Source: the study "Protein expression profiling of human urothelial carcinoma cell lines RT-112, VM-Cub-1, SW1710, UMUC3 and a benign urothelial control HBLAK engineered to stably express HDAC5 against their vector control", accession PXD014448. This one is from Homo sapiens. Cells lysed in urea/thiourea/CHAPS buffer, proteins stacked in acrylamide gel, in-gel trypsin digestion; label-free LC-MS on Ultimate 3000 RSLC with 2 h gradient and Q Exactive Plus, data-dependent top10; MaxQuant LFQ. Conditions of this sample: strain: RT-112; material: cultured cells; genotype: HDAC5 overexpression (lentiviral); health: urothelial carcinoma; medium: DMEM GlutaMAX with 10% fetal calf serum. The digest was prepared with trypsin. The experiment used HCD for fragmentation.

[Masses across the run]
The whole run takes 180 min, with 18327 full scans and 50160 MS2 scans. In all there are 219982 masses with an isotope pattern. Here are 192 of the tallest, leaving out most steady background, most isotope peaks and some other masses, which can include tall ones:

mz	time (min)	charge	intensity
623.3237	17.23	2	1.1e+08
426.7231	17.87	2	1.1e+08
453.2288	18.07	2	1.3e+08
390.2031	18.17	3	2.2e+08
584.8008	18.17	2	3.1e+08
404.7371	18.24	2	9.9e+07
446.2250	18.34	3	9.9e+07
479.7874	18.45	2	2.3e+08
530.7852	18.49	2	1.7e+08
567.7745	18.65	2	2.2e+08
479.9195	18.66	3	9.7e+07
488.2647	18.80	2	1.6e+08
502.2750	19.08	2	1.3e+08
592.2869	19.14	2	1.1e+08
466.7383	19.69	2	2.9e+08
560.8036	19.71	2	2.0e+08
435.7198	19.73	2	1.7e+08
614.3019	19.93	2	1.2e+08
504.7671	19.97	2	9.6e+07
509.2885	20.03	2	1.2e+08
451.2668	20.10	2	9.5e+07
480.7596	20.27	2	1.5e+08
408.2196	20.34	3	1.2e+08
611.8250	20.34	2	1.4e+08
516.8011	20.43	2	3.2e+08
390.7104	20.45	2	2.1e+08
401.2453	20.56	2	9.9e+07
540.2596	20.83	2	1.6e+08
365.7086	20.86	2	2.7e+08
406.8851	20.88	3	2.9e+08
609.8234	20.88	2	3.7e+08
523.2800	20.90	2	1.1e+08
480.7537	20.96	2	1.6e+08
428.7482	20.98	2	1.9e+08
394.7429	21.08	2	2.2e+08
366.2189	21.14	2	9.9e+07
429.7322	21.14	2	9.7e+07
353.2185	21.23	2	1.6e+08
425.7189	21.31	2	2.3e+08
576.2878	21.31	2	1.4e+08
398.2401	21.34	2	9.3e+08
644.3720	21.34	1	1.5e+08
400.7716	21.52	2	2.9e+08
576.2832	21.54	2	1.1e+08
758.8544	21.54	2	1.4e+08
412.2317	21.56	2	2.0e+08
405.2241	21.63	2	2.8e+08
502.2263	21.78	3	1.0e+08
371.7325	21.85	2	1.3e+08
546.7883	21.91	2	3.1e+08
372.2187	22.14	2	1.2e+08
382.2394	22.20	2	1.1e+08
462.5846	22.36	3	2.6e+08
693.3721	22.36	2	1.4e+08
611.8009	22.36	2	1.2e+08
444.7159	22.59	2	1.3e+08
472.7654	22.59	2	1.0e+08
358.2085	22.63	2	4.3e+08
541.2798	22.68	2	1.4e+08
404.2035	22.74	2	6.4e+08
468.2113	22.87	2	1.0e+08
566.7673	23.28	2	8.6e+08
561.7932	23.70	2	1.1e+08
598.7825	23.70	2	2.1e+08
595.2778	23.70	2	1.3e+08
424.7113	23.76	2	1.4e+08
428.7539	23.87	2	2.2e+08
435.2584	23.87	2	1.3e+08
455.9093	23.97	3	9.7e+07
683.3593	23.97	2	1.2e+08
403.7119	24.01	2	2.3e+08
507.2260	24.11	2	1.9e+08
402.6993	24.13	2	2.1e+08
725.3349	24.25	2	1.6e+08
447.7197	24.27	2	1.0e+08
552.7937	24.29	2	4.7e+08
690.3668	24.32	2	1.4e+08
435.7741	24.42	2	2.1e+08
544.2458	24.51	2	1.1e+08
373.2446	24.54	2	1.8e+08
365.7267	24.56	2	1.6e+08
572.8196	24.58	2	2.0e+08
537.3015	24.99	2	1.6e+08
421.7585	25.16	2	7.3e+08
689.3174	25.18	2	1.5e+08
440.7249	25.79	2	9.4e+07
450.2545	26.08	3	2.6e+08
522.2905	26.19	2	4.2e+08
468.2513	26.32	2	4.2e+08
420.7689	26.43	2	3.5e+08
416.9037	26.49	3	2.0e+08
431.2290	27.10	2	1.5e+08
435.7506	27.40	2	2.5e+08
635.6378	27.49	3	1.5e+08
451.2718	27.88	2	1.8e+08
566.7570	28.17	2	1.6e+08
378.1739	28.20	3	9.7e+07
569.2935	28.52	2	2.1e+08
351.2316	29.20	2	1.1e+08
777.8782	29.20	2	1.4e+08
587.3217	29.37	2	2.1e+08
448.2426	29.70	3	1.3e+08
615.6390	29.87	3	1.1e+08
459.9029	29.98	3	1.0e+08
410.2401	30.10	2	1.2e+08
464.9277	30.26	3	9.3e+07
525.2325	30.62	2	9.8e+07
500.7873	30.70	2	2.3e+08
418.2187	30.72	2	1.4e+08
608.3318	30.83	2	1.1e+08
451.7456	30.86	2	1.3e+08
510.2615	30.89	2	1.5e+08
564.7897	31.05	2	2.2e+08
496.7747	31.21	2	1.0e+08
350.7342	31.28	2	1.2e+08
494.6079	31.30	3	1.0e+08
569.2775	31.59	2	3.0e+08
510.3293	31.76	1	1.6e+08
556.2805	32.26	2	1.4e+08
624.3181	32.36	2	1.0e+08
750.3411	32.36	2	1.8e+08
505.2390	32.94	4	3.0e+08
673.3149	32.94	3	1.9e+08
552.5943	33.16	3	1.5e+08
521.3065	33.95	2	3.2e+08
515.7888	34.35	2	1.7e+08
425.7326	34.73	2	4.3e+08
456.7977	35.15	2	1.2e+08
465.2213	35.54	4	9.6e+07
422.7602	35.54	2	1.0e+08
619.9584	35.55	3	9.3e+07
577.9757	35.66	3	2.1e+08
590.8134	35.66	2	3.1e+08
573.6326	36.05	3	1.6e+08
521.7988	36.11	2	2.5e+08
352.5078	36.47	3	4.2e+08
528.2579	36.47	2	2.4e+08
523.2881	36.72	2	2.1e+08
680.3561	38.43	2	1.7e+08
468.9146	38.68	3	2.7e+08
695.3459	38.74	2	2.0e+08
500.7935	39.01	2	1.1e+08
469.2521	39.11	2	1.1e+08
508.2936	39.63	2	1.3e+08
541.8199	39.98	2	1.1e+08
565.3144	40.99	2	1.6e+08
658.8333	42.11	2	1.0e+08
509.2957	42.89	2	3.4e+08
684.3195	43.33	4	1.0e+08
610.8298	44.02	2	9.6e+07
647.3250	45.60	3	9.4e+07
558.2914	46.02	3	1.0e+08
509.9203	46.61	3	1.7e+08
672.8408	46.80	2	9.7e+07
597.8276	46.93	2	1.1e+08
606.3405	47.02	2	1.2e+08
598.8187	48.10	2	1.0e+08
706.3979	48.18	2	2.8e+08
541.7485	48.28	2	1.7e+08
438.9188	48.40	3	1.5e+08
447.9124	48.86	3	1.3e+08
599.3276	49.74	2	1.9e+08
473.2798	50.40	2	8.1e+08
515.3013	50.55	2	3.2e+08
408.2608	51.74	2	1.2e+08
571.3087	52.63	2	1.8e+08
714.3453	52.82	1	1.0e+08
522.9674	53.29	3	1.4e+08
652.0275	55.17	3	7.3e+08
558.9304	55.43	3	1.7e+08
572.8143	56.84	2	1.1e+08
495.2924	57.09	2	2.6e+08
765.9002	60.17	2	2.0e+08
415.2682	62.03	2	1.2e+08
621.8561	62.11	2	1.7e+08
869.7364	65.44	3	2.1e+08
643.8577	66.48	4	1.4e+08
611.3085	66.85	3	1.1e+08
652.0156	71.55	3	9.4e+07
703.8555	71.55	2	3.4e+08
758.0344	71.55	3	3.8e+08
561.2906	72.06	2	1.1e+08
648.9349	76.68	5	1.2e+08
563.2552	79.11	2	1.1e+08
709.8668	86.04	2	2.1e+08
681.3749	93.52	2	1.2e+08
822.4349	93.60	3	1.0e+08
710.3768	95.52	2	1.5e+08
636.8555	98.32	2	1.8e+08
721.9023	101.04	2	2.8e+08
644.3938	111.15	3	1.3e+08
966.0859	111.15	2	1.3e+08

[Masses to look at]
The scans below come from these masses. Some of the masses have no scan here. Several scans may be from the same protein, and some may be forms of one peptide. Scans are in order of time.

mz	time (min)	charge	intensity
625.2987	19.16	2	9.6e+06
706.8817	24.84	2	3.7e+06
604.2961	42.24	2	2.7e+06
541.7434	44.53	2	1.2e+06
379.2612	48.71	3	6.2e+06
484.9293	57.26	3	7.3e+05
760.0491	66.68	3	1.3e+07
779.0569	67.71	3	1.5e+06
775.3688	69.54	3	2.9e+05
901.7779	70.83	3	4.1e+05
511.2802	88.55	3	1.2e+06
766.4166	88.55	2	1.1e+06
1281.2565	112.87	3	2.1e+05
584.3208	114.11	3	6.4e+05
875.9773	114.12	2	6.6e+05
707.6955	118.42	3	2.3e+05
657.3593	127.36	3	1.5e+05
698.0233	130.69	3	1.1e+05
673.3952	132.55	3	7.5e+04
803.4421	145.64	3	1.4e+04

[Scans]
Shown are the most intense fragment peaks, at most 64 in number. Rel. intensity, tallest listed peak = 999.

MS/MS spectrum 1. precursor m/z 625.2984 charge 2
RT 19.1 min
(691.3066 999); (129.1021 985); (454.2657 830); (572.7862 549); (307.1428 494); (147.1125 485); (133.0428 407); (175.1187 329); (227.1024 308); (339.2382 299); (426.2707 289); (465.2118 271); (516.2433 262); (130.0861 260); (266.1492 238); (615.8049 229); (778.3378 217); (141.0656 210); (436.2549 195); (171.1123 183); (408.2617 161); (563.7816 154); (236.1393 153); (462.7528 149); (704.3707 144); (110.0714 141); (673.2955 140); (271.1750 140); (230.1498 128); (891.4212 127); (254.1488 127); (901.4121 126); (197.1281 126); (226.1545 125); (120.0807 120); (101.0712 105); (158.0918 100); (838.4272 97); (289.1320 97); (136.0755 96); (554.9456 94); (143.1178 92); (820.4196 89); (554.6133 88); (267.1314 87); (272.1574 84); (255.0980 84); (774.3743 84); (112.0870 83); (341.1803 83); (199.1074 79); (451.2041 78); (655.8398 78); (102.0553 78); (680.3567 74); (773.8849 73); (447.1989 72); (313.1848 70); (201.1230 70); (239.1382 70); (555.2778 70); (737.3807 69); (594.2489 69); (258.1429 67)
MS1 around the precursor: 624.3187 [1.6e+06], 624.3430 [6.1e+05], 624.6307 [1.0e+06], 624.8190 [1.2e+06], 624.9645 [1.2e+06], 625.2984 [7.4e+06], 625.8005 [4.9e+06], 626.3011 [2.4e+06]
Interpreted peaks:
mz,ion
133.0428,imm. C(cam)
175.1187,y1
141.0656,b2-18
101.0712,imm. Q
158.0918,y1-17
289.1320,y2-17
112.0870,imm. R-17
594.2489,y4
Peptide call: TGRQVNC(+57.02)QMR
ID confidence: toss-up, 60%
Source protein: Tudor domain-containing protein 7 (TDRD7, Q8NHU6), if the peptide is right

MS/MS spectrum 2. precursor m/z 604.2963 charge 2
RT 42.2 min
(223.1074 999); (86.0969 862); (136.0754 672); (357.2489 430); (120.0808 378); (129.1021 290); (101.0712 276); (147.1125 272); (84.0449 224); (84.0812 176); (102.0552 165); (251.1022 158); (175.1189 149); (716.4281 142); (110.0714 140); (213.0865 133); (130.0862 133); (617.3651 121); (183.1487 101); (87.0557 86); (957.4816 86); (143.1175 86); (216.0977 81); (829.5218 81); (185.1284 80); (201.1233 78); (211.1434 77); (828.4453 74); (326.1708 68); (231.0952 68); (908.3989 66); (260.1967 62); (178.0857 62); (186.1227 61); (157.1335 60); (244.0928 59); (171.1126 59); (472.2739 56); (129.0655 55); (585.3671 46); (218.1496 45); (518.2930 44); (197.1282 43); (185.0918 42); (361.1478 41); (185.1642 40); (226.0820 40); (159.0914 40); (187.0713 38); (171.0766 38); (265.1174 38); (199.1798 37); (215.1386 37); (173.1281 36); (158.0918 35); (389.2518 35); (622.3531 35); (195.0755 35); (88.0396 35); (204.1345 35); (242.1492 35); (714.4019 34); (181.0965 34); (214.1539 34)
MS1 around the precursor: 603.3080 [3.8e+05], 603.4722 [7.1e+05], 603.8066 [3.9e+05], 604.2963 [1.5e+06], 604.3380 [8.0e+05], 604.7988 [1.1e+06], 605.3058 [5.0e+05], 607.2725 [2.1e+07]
Interpreted peaks:
mz,ion
223.1074,a2
86.0969,imm. L/I
136.0754,imm. Y
357.2489,y3
129.1021,y1-18
147.1125,y1
84.0449,imm. E-18
84.0812,imm. K-17
102.0552,imm. E
251.1022,b2
213.0865,internal DP
130.0862,y1-17
183.1487,internal PL-28
87.0557,imm. N
957.4816,y8
216.0977,internal EN-28
211.1434,internal PL
828.4453,y7
326.1708,internal LDP
260.1967,y2
244.0928,internal EN
472.2739,y4
185.0918,internal DP-28
226.0820,internal EN-18
88.0396,imm. D
714.4019,y6
Peptide call: SYENELDPLK
ID confidence: near certain, 99%
Source protein: DNA repair protein RAD50 (RAD50, Q92878)

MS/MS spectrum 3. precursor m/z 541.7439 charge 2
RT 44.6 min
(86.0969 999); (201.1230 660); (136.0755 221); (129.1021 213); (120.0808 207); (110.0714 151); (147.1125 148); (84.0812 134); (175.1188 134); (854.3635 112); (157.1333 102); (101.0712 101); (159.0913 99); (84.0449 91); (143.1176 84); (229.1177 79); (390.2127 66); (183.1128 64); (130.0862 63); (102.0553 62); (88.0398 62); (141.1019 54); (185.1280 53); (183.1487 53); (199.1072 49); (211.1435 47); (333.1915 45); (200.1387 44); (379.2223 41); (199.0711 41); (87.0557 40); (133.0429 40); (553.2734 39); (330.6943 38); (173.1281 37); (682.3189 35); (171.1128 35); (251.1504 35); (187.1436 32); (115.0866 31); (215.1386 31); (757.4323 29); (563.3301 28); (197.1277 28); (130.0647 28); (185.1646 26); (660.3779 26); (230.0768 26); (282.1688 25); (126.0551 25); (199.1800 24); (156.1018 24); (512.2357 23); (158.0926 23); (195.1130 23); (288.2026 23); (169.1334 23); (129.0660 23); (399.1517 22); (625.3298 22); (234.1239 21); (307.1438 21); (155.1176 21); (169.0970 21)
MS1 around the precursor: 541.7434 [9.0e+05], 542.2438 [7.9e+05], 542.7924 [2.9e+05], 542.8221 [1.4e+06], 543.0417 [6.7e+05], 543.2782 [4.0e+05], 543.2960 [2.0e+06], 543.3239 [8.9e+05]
Interpreted peaks:
mz,ion
86.0969,imm. L/I
201.1230,a2
136.0755,imm. Y
129.1021,y1-18
147.1125,y1
84.0812,imm. K-17
854.3635,y7
159.0913,imm. W
84.0449,imm. E-18
143.1176,internal LG-28
229.1177,b2
390.2127,y3
130.0862,y1-17
102.0553,imm. E
88.0398,a1
333.1915,y2
553.2734,y4
682.3189,y5
171.1128,internal LG
Peptide call: DLGDEYGWK
ID confidence: near certain, 99%
Source protein: Transmembrane 9 superfamily member 3 (TM9SF3, Q9HD45)

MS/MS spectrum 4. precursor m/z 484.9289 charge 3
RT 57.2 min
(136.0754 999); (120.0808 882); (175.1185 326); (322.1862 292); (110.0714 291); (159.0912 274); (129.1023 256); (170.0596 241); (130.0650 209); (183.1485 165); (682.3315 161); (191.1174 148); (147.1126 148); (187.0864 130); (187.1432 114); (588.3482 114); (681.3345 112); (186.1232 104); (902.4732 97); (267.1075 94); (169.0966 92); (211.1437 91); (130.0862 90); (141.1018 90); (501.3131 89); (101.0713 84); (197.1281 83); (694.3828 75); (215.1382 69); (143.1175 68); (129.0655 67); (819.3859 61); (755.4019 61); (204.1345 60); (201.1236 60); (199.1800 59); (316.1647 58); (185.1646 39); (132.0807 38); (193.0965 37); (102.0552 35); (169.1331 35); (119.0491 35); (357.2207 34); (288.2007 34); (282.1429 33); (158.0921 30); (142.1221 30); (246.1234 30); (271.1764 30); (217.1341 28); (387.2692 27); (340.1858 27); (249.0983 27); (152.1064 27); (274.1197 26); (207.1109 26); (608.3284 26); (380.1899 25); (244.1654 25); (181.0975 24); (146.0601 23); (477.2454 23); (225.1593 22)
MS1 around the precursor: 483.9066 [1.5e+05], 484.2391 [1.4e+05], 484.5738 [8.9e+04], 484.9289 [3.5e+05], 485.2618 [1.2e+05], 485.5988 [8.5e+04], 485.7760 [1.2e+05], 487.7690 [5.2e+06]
Interpreted peaks:
mz,ion
120.0808,imm. F
175.1185,y1
159.0912,imm. W
588.3482,y5
902.4732,y8
501.3131,y4
101.0713,a1
129.0655,b1
288.2007,y2
158.0921,y1-17
271.1764,y2-17
387.2692,y3
340.1858,b6(2+)
608.3284,b5
Peptide call: (+57.02)-AFFKGAWSNVLR
ID confidence: very likely, 85%
Source protein: ADP/ATP translocase 2 (SLC25A5, P05141) (or a close relative)

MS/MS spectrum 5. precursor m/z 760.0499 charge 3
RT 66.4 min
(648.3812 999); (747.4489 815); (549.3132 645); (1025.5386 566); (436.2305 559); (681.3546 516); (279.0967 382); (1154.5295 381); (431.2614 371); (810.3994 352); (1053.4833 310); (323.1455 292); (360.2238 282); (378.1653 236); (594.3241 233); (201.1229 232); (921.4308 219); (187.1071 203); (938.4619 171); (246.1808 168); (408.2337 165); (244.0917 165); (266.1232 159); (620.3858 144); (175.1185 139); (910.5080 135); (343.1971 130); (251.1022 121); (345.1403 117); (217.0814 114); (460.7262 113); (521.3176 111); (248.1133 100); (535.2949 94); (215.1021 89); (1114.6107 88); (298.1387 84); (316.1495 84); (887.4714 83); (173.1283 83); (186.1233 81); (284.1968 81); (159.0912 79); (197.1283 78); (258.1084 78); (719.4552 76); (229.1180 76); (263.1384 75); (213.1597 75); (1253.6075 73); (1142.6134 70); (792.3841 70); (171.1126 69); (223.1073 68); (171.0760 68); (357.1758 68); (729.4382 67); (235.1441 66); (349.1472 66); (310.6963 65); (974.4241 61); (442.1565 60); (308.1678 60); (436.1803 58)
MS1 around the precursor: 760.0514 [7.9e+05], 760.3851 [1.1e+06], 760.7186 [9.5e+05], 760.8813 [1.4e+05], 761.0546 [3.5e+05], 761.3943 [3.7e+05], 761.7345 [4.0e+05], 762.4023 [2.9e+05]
Interpreted peaks:
mz,ion
648.3812,b7
747.4489,b8
549.3132,b6
1025.5386,b10
436.2305,b5
681.3546,y6
279.0967,internal YD
1154.5295,y10
431.2614,y4
810.3994,y7
1053.4833,y9
323.1455,b4
360.2238,y3
378.1653,internal VYD
594.3241,y5
201.1229,internal VT
921.4308,y8-17
187.1071,internal DV-28
938.4619,y8
246.1808,y2
408.2337,a5
244.0917,internal DQ
266.1232,b3
620.3858,a7
910.5080,b9
343.1971,y3-17
251.1022,internal SY
345.1403,internal TDQ
217.0814,internal TD
460.7262,y8-18(2+)
521.3176,a6
248.1133,b3-18
215.1021,internal DV
298.1387,internal DVT-18
316.1495,internal DVT
173.1283,internal VT-28
284.1968,internal GII
258.1084,internal QE
719.4552,a8
263.1384,internal VY
213.1597,internal IV
1253.6075,y11
792.3841,y7-18
171.1126,internal GI
223.1073,internal SY-28
729.4382,b8-18
235.1441,internal VY-28
349.1472,internal YAN
436.1803,internal SYAN
Peptide call: GAHGIIVVYDVTDQESYANVK
ID confidence: near certain, 99%
Source protein: Ras-related protein Rab-1B (RAB1B, Q9H0U4)

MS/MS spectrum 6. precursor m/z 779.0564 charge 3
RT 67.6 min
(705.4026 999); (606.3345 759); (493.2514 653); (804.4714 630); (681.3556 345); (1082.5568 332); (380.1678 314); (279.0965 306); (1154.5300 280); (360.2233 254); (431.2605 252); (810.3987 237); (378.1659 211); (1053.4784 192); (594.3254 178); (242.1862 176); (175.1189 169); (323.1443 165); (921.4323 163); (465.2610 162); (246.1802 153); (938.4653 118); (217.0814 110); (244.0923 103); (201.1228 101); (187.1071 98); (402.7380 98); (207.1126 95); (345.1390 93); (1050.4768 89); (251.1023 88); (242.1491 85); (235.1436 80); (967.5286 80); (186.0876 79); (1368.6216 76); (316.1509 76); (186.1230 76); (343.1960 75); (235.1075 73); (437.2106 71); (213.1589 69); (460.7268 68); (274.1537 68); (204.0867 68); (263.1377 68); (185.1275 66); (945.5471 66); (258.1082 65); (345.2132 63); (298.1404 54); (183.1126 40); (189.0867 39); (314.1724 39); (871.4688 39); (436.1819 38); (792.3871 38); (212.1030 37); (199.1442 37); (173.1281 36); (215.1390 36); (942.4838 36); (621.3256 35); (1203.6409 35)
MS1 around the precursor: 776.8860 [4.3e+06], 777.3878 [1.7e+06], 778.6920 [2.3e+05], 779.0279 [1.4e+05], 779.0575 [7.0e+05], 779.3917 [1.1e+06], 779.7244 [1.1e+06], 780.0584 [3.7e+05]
Compared with scan 5, this peptide measures about 57.02 Da heavier. Recurring here: scan 5's y3, y4, y5, y6, y7, y8, y9 and y10. Moved by the same mass: that scan's b3 to 323.1443, b4 to 380.1678, b5 to 493.2514, b6 to 606.3345, b7 to 705.4026.
Interpreted peaks:
mz,ion
705.4026,b7
606.3345,b6
493.2514,b5
804.4714,b8
681.3556,y6
1082.5568,b10
380.1678,b4
279.0965,internal YD
1154.5300,y10
360.2233,y3
431.2605,y4
810.3987,y7
378.1659,internal VYD
1053.4784,y9
594.3254,y5
323.1443,b3
921.4323,y8-17
246.1802,y2
938.4653,y8
217.0814,internal TD
244.0923,internal DQ
201.1228,internal VT
402.7380,b8(2+)
207.1126,internal YA-28
345.1390,internal TDQ
251.1023,internal SY
235.1436,internal VY-28
967.5286,b9
186.0876,b2
1368.6216,y12
316.1509,internal DVT
343.1960,y3-17
235.1075,internal YA
213.1589,internal IV
460.7268,y8-18(2+)
263.1377,internal VY
258.1082,internal QE
298.1404,internal DVT-18
183.1126,internal VT-18
189.0867,internal TD-28
436.1819,internal SYAN
792.3871,y7-18
199.1442,internal VV
173.1281,internal VT-28
Peptide call: (+57.02)-GAHGIIVVYDVTDQESYANVK
ID confidence: likely, 75%
Source protein: Ras-related protein Rab-1B (RAB1B, Q9H0U4), if the peptide is right

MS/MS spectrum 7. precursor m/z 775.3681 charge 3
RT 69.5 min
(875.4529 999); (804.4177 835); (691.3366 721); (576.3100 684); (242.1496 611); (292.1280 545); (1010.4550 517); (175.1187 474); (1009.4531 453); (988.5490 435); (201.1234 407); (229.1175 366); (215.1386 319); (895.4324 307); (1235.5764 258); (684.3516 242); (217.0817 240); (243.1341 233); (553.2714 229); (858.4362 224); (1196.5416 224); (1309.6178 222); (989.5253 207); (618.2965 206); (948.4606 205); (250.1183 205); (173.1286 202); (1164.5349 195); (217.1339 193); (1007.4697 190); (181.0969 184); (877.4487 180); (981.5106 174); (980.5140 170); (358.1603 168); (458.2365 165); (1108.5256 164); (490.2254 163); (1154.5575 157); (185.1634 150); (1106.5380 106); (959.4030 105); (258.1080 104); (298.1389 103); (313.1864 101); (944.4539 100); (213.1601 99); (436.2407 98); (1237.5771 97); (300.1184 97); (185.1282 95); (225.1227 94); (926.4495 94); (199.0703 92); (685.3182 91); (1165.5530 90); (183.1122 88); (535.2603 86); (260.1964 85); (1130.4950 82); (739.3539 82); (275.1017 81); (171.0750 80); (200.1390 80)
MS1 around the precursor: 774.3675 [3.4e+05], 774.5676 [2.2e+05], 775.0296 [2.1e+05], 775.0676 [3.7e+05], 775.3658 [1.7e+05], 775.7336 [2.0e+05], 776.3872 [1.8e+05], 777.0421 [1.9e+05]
Interpreted peaks:
mz,ion
242.1496,b2
684.3516,y6
948.4606,y8
1164.5349,y10
313.1864,b3
436.2407,y4
225.1227,b2-17
Peptide call: IQAASEAGEGPFSETYTFSTTK as its M+2 isotope
ID confidence: very likely, 85%
Source protein: Fibronectin type III domain-containing protein 3B (FNDC3B, Q53EP0)

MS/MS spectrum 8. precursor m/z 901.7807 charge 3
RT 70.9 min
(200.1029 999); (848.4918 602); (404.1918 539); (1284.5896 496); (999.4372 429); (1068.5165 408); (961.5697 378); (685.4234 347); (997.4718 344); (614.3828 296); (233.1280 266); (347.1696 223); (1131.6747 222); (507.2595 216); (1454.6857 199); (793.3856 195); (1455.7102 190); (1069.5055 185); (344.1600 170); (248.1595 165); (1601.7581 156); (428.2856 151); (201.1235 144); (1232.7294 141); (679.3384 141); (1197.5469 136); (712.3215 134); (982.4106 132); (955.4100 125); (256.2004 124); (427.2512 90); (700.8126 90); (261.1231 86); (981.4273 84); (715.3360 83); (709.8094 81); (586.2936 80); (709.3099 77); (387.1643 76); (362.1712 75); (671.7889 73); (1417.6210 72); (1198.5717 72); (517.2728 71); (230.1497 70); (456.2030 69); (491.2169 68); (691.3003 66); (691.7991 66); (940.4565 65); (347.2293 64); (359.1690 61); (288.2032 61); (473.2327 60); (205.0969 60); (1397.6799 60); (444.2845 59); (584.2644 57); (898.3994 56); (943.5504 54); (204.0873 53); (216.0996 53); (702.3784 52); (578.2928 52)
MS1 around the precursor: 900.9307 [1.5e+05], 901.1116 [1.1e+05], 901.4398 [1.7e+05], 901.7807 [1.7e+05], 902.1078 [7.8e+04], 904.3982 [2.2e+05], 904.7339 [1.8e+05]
Interpreted peaks:
mz,ion
1284.5896,y11
1068.5165,y9
997.4718,y8
201.1235,a2
1197.5469,y10
1397.6799,y12
Peptide call: DLNESPVKSFVSISEATDC(+57.02)LVDFK as its M+3 isotope
ID confidence: toss-up, 60%
Source protein: BRCA1-A complex subunit RAP80 (UIMC1, Q96RL1), if the peptide is right

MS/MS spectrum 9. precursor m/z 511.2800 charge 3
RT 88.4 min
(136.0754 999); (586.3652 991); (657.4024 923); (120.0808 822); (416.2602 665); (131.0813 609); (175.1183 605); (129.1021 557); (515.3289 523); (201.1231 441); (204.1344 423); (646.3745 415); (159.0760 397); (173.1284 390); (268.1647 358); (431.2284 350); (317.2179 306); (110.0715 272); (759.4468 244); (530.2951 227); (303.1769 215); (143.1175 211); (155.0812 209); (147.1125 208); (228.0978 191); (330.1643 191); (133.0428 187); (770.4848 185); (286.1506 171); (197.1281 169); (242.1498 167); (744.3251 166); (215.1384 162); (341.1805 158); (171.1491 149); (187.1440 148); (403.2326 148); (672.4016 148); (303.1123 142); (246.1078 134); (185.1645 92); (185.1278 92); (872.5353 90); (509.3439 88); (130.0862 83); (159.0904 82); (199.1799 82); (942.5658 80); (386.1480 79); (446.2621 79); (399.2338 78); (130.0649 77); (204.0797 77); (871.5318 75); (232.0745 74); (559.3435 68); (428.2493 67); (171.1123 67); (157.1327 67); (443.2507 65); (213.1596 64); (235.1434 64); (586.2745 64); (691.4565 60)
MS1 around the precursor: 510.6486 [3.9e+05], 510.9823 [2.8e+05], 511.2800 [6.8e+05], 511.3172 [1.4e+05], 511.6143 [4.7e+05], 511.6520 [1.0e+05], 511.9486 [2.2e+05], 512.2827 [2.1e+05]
Interpreted peaks:
mz,ion
586.3652,y5
657.4024,y6
416.2602,y3
131.0813,a2
175.1183,y1
515.3289,y4
159.0760,b2
303.1769,y2
228.0978,b3-18
133.0428,imm. C(cam)
770.4848,y7
286.1506,y2-17
242.1498,internal AAV
744.3251,b8-18
341.1805,b4-18
303.1123,internal C(+57.02)AA
246.1078,b3
942.5658,y9
399.2338,y3-17
871.5318,y8
Peptide call: SASLC(+57.02)AATLAAVLQR
ID confidence: near certain, 99%
Source protein: Hexokinase-2 (HK2, P52789)
Probably mixed in: KIPGIYVLSLEIGK (3+, m/z 510.65): y1 147.1125, y2 204.1344, y3 317.2179, y4 446.2621, b5 509.3439, y5 559.3435, y6 646.3745, b6 672.4016

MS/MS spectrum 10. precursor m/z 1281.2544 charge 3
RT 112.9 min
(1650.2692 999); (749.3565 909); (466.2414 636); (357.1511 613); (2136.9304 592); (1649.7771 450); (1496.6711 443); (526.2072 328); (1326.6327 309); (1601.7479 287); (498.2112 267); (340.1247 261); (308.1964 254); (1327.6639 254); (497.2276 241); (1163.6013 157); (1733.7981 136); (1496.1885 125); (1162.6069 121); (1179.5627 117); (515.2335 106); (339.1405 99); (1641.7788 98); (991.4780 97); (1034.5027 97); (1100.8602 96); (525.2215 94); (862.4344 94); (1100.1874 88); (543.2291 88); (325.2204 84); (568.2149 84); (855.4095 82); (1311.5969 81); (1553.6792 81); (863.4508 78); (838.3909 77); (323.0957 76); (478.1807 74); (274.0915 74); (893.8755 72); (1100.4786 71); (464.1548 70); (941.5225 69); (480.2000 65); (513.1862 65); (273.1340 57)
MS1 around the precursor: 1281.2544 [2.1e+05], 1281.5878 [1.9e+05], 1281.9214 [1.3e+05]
Interpreted peaks:
mz,ion
1650.2692,y27(2+)+i
749.3565,y6
466.2414,y3
357.1511,b3
2136.9304,y17
1649.7771,y27(2+)
526.2072,b4-17
1326.6327,y11
340.1247,b3-17
308.1964,internal PPL
1733.7981,y28-18(2+)
1496.1885,y24(2+)
1179.5627,y10
515.2335,a4
339.1405,b3-18
991.4780,y8
1034.5027,b9
525.2215,b4-18
862.4344,y7
543.2291,b4
325.2204,internal PVK
Peptide call: QNNWPPLPSWC(+57.02)PVKPC(+57.02)FYQDFSTEIPADYQR as its M+1 isotope
ID confidence: toss-up, 60%
Runners-up: QNNWPPLPSWC(+57.02)PVKPC(+57.02)FYQ(+0.98)DFSTEIPADYQR - long shot, 10%
Source protein: Secretory carrier-associated membrane protein 2 (SCAMP2, O15127), if the peptide is right

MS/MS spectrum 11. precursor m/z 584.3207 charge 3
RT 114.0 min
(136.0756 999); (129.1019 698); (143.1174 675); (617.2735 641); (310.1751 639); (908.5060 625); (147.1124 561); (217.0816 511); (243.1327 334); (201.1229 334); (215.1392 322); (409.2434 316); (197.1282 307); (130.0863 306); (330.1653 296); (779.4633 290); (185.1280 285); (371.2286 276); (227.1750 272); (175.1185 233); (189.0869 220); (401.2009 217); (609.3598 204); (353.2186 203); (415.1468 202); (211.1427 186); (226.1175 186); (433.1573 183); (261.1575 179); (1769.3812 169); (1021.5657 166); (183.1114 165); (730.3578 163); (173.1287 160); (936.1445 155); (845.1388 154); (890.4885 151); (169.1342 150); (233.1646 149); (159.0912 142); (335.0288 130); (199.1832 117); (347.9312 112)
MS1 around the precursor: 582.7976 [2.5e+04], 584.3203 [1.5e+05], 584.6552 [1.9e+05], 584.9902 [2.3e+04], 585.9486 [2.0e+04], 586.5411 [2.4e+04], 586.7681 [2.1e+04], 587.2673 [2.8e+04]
Interpreted peaks:
mz,ion
136.0756,imm. Y
129.1019,y1-18
617.2735,b6
310.1751,y2
908.5060,y8
147.1124,y1
217.0816,b2
243.1327,internal EI
201.1229,internal TV
215.1392,internal LT
409.2434,y3
197.1282,internal LT-18
130.0863,y1-17
330.1653,internal SEI
779.4633,y7
185.1280,internal IA
371.2286,internal GLTV
227.1750,internal LL
189.0869,a2
401.2009,internal SEIA
609.3598,y5
415.1468,b4-18
433.1573,b4
183.1114,internal TV-18
730.3578,b7
173.1287,internal TV-28
890.4885,y8-18
Peptide call: TDSEIALLEGLTVVYK
ID confidence: near certain, 99%
Source protein: Coatomer subunit zeta-1 (COPZ1, P61923)

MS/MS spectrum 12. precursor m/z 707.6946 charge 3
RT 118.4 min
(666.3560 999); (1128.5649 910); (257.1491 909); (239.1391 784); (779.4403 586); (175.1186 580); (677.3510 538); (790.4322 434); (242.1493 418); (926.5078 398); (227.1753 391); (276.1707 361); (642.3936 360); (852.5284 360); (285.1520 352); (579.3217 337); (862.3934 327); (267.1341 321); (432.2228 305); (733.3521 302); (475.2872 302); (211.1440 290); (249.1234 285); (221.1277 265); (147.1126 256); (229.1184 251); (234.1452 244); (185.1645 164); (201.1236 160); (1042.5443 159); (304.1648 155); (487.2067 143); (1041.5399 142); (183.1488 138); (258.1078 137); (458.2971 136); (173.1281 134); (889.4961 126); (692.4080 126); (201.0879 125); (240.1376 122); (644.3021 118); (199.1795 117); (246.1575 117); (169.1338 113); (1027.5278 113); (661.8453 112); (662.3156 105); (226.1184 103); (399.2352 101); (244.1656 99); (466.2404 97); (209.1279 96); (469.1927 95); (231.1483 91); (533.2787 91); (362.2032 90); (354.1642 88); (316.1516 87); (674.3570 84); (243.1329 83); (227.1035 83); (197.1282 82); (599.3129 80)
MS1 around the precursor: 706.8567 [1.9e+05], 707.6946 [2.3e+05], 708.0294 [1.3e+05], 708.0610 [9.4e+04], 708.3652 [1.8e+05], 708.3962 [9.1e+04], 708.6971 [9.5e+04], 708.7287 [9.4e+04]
Interpreted peaks:
mz,ion
677.3510,y6
790.4322,y7
276.1707,a2
862.3934,b7
432.2228,b3
733.3521,b6
475.2872,y4
147.1126,y1
234.1452,y2
304.1648,b2
889.4961,y8
644.3021,b5-18
662.3156,b5
533.2787,b4
362.2032,y3
316.1516,internal ISD
Peptide call: (+57.02)-VFQTEAELQEVISDLQSK
ID confidence: likely, 70%
Source protein: DNA repair protein RAD50 (RAD50, Q92878), if the peptide is right

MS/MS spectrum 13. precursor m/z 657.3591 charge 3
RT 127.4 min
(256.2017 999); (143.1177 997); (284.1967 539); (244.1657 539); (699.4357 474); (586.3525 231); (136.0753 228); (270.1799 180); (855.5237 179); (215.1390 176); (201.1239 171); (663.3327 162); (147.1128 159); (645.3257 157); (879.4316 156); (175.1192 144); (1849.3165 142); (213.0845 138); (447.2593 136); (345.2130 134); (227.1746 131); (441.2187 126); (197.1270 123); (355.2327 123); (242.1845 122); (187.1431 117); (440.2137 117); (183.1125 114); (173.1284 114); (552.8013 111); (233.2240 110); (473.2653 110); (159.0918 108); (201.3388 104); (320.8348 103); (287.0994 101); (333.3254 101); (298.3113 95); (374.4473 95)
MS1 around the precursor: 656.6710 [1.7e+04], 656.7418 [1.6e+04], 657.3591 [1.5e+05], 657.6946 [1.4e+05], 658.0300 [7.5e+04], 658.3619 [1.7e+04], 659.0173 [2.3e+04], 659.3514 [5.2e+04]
Interpreted peaks:
mz,ion
256.2017,a2
143.1177,a1
284.1967,b2
244.1657,y2
699.4357,y6
586.3525,y5
136.0753,imm. Y
270.1799,internal GVI
855.5237,y8
663.3327,b5
147.1128,y1
645.3257,b5-18
879.4316,b7-18
447.2593,b3
345.2130,y3
227.1746,internal IL
355.2327,internal ILQ
473.2653,y4
Peptide call: (+57.02)-LLYDTFSAFGVILQTPK
ID confidence: likely, 70%
Source protein: Splicing factor 3B subunit 4 (SF3B4, Q15427), if the peptide is right

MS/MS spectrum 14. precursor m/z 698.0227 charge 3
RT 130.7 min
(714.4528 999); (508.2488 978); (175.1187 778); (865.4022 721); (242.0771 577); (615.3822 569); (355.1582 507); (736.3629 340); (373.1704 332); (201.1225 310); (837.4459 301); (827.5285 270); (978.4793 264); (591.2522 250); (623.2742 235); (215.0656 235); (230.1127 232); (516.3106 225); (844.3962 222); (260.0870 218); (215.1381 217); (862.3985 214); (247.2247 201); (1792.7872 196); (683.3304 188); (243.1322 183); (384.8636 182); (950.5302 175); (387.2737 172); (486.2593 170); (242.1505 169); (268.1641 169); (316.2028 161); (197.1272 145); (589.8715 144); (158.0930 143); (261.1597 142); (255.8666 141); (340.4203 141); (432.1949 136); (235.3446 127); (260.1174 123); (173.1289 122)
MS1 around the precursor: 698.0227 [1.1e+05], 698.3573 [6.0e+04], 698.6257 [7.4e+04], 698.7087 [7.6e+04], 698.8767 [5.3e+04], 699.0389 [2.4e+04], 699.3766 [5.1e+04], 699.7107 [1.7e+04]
Interpreted peaks:
mz,ion
508.2488,y4
175.1187,y1
865.4022,y7
242.0771,b2-18
355.1582,b3-18
736.3629,y6
373.1704,b3
201.1225,internal SL
978.4793,y8
623.2742,y5
230.1127,internal TQ
260.0870,b2
215.1381,internal LE-28
683.3304,b6-18
243.1322,internal LE
486.2593,b4
242.1505,internal IQ
158.0930,y1-17
173.1289,internal SL-28
Peptide call: (+57.02)-DSLIQSLATQLELDGFER
ID confidence: likely, 75%
Source protein: DNA repair protein RAD50 (RAD50, Q92878), if the peptide is right

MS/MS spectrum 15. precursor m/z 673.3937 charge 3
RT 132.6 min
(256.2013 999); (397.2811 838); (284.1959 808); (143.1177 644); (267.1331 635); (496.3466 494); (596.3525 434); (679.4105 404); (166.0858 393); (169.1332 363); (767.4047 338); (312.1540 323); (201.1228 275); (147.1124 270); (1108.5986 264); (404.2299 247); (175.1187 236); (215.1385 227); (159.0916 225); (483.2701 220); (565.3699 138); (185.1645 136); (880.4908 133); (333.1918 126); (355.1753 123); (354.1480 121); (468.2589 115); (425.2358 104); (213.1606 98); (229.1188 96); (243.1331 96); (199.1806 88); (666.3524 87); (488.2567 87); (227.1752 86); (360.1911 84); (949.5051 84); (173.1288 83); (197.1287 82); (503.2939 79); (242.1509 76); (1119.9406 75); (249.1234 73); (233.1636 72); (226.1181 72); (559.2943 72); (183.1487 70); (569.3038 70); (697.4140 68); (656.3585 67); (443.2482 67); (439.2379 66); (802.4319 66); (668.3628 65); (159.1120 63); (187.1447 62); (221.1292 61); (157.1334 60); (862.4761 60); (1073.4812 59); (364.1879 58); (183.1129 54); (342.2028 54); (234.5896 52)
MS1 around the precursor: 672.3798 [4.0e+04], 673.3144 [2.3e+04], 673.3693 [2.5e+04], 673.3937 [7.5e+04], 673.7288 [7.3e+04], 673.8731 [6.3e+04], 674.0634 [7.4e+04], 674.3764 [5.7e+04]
Interpreted peaks:
mz,ion
767.4047,y6
147.1124,y1
1108.5986,y9
404.2299,y3
159.0916,imm. W
880.4908,y7
333.1918,y2
666.3524,y5
503.2939,y4
862.4761,y7-18
342.2028,b7(2+)
Peptide call: TPKIVSGKVDILTYVAWK
ID confidence: near certain, 99%
Source protein: a variant or close relative of L-lactate dehydrogenase A chain (LDHA, P00338)

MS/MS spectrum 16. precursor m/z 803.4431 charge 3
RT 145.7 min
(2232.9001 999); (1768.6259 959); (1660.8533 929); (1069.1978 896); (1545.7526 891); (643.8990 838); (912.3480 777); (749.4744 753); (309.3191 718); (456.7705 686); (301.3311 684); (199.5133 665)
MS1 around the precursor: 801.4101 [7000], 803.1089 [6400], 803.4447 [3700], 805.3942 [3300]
Interpreted peaks: nothing assigned
Peptide call: no confident match

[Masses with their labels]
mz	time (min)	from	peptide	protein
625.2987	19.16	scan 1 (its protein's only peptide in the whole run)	TGRQVNC(+57.02)QMR (uncertain)	TDRD7, if the peptide is right (rests on one peptide)
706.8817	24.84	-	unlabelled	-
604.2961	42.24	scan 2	SYENELDPLK	RAD50
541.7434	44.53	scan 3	DLGDEYGWK	TM9SF3
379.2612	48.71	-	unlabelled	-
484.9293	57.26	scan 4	(+57.02)-AFFKGAWSNVLR	SLC25A5 (or a close relative)
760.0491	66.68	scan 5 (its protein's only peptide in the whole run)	GAHGIIVVYDVTDQESYANVK	RAB1B (rests on one peptide)
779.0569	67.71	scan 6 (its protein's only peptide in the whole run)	(+57.02)-GAHGIIVVYDVTDQESYANVK (uncertain)	RAB1B, if the peptide is right (rests on one peptide)
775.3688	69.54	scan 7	IQAASEAGEGPFSETYTFSTTK as its M+2 isotope	FNDC3B
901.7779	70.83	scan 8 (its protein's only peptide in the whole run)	DLNESPVKSFVSISEATDC(+57.02)LVDFK as its M+3 isotope (uncertain)	UIMC1, if the peptide is right (rests on one peptide)
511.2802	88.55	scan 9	SASLC(+57.02)AATLAAVLQR	HK2
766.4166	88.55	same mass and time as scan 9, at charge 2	SASLC(+57.02)AATLAAVLQR	HK2
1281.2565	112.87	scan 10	QNNWPPLPSWC(+57.02)PVKPC(+57.02)FYQDFSTEIPADYQR as its M+1 isotope (uncertain)	SCAMP2, if the peptide is right
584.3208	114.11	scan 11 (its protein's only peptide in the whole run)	TDSEIALLEGLTVVYK	COPZ1 (rests on one peptide)
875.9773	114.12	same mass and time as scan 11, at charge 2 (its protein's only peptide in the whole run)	TDSEIALLEGLTVVYK	COPZ1 (rests on one peptide)
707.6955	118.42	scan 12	(+57.02)-VFQTEAELQEVISDLQSK (uncertain)	RAD50, if the peptide is right
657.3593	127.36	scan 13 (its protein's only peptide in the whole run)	(+57.02)-LLYDTFSAFGVILQTPK (uncertain)	SF3B4, if the peptide is right (rests on one peptide)
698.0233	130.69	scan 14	(+57.02)-DSLIQSLATQLELDGFER (uncertain)	RAD50, if the peptide is right
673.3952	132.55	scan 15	TPKIVSGKVDILTYVAWK	a variant or close relative of LDHA
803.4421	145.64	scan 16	unlabelled	-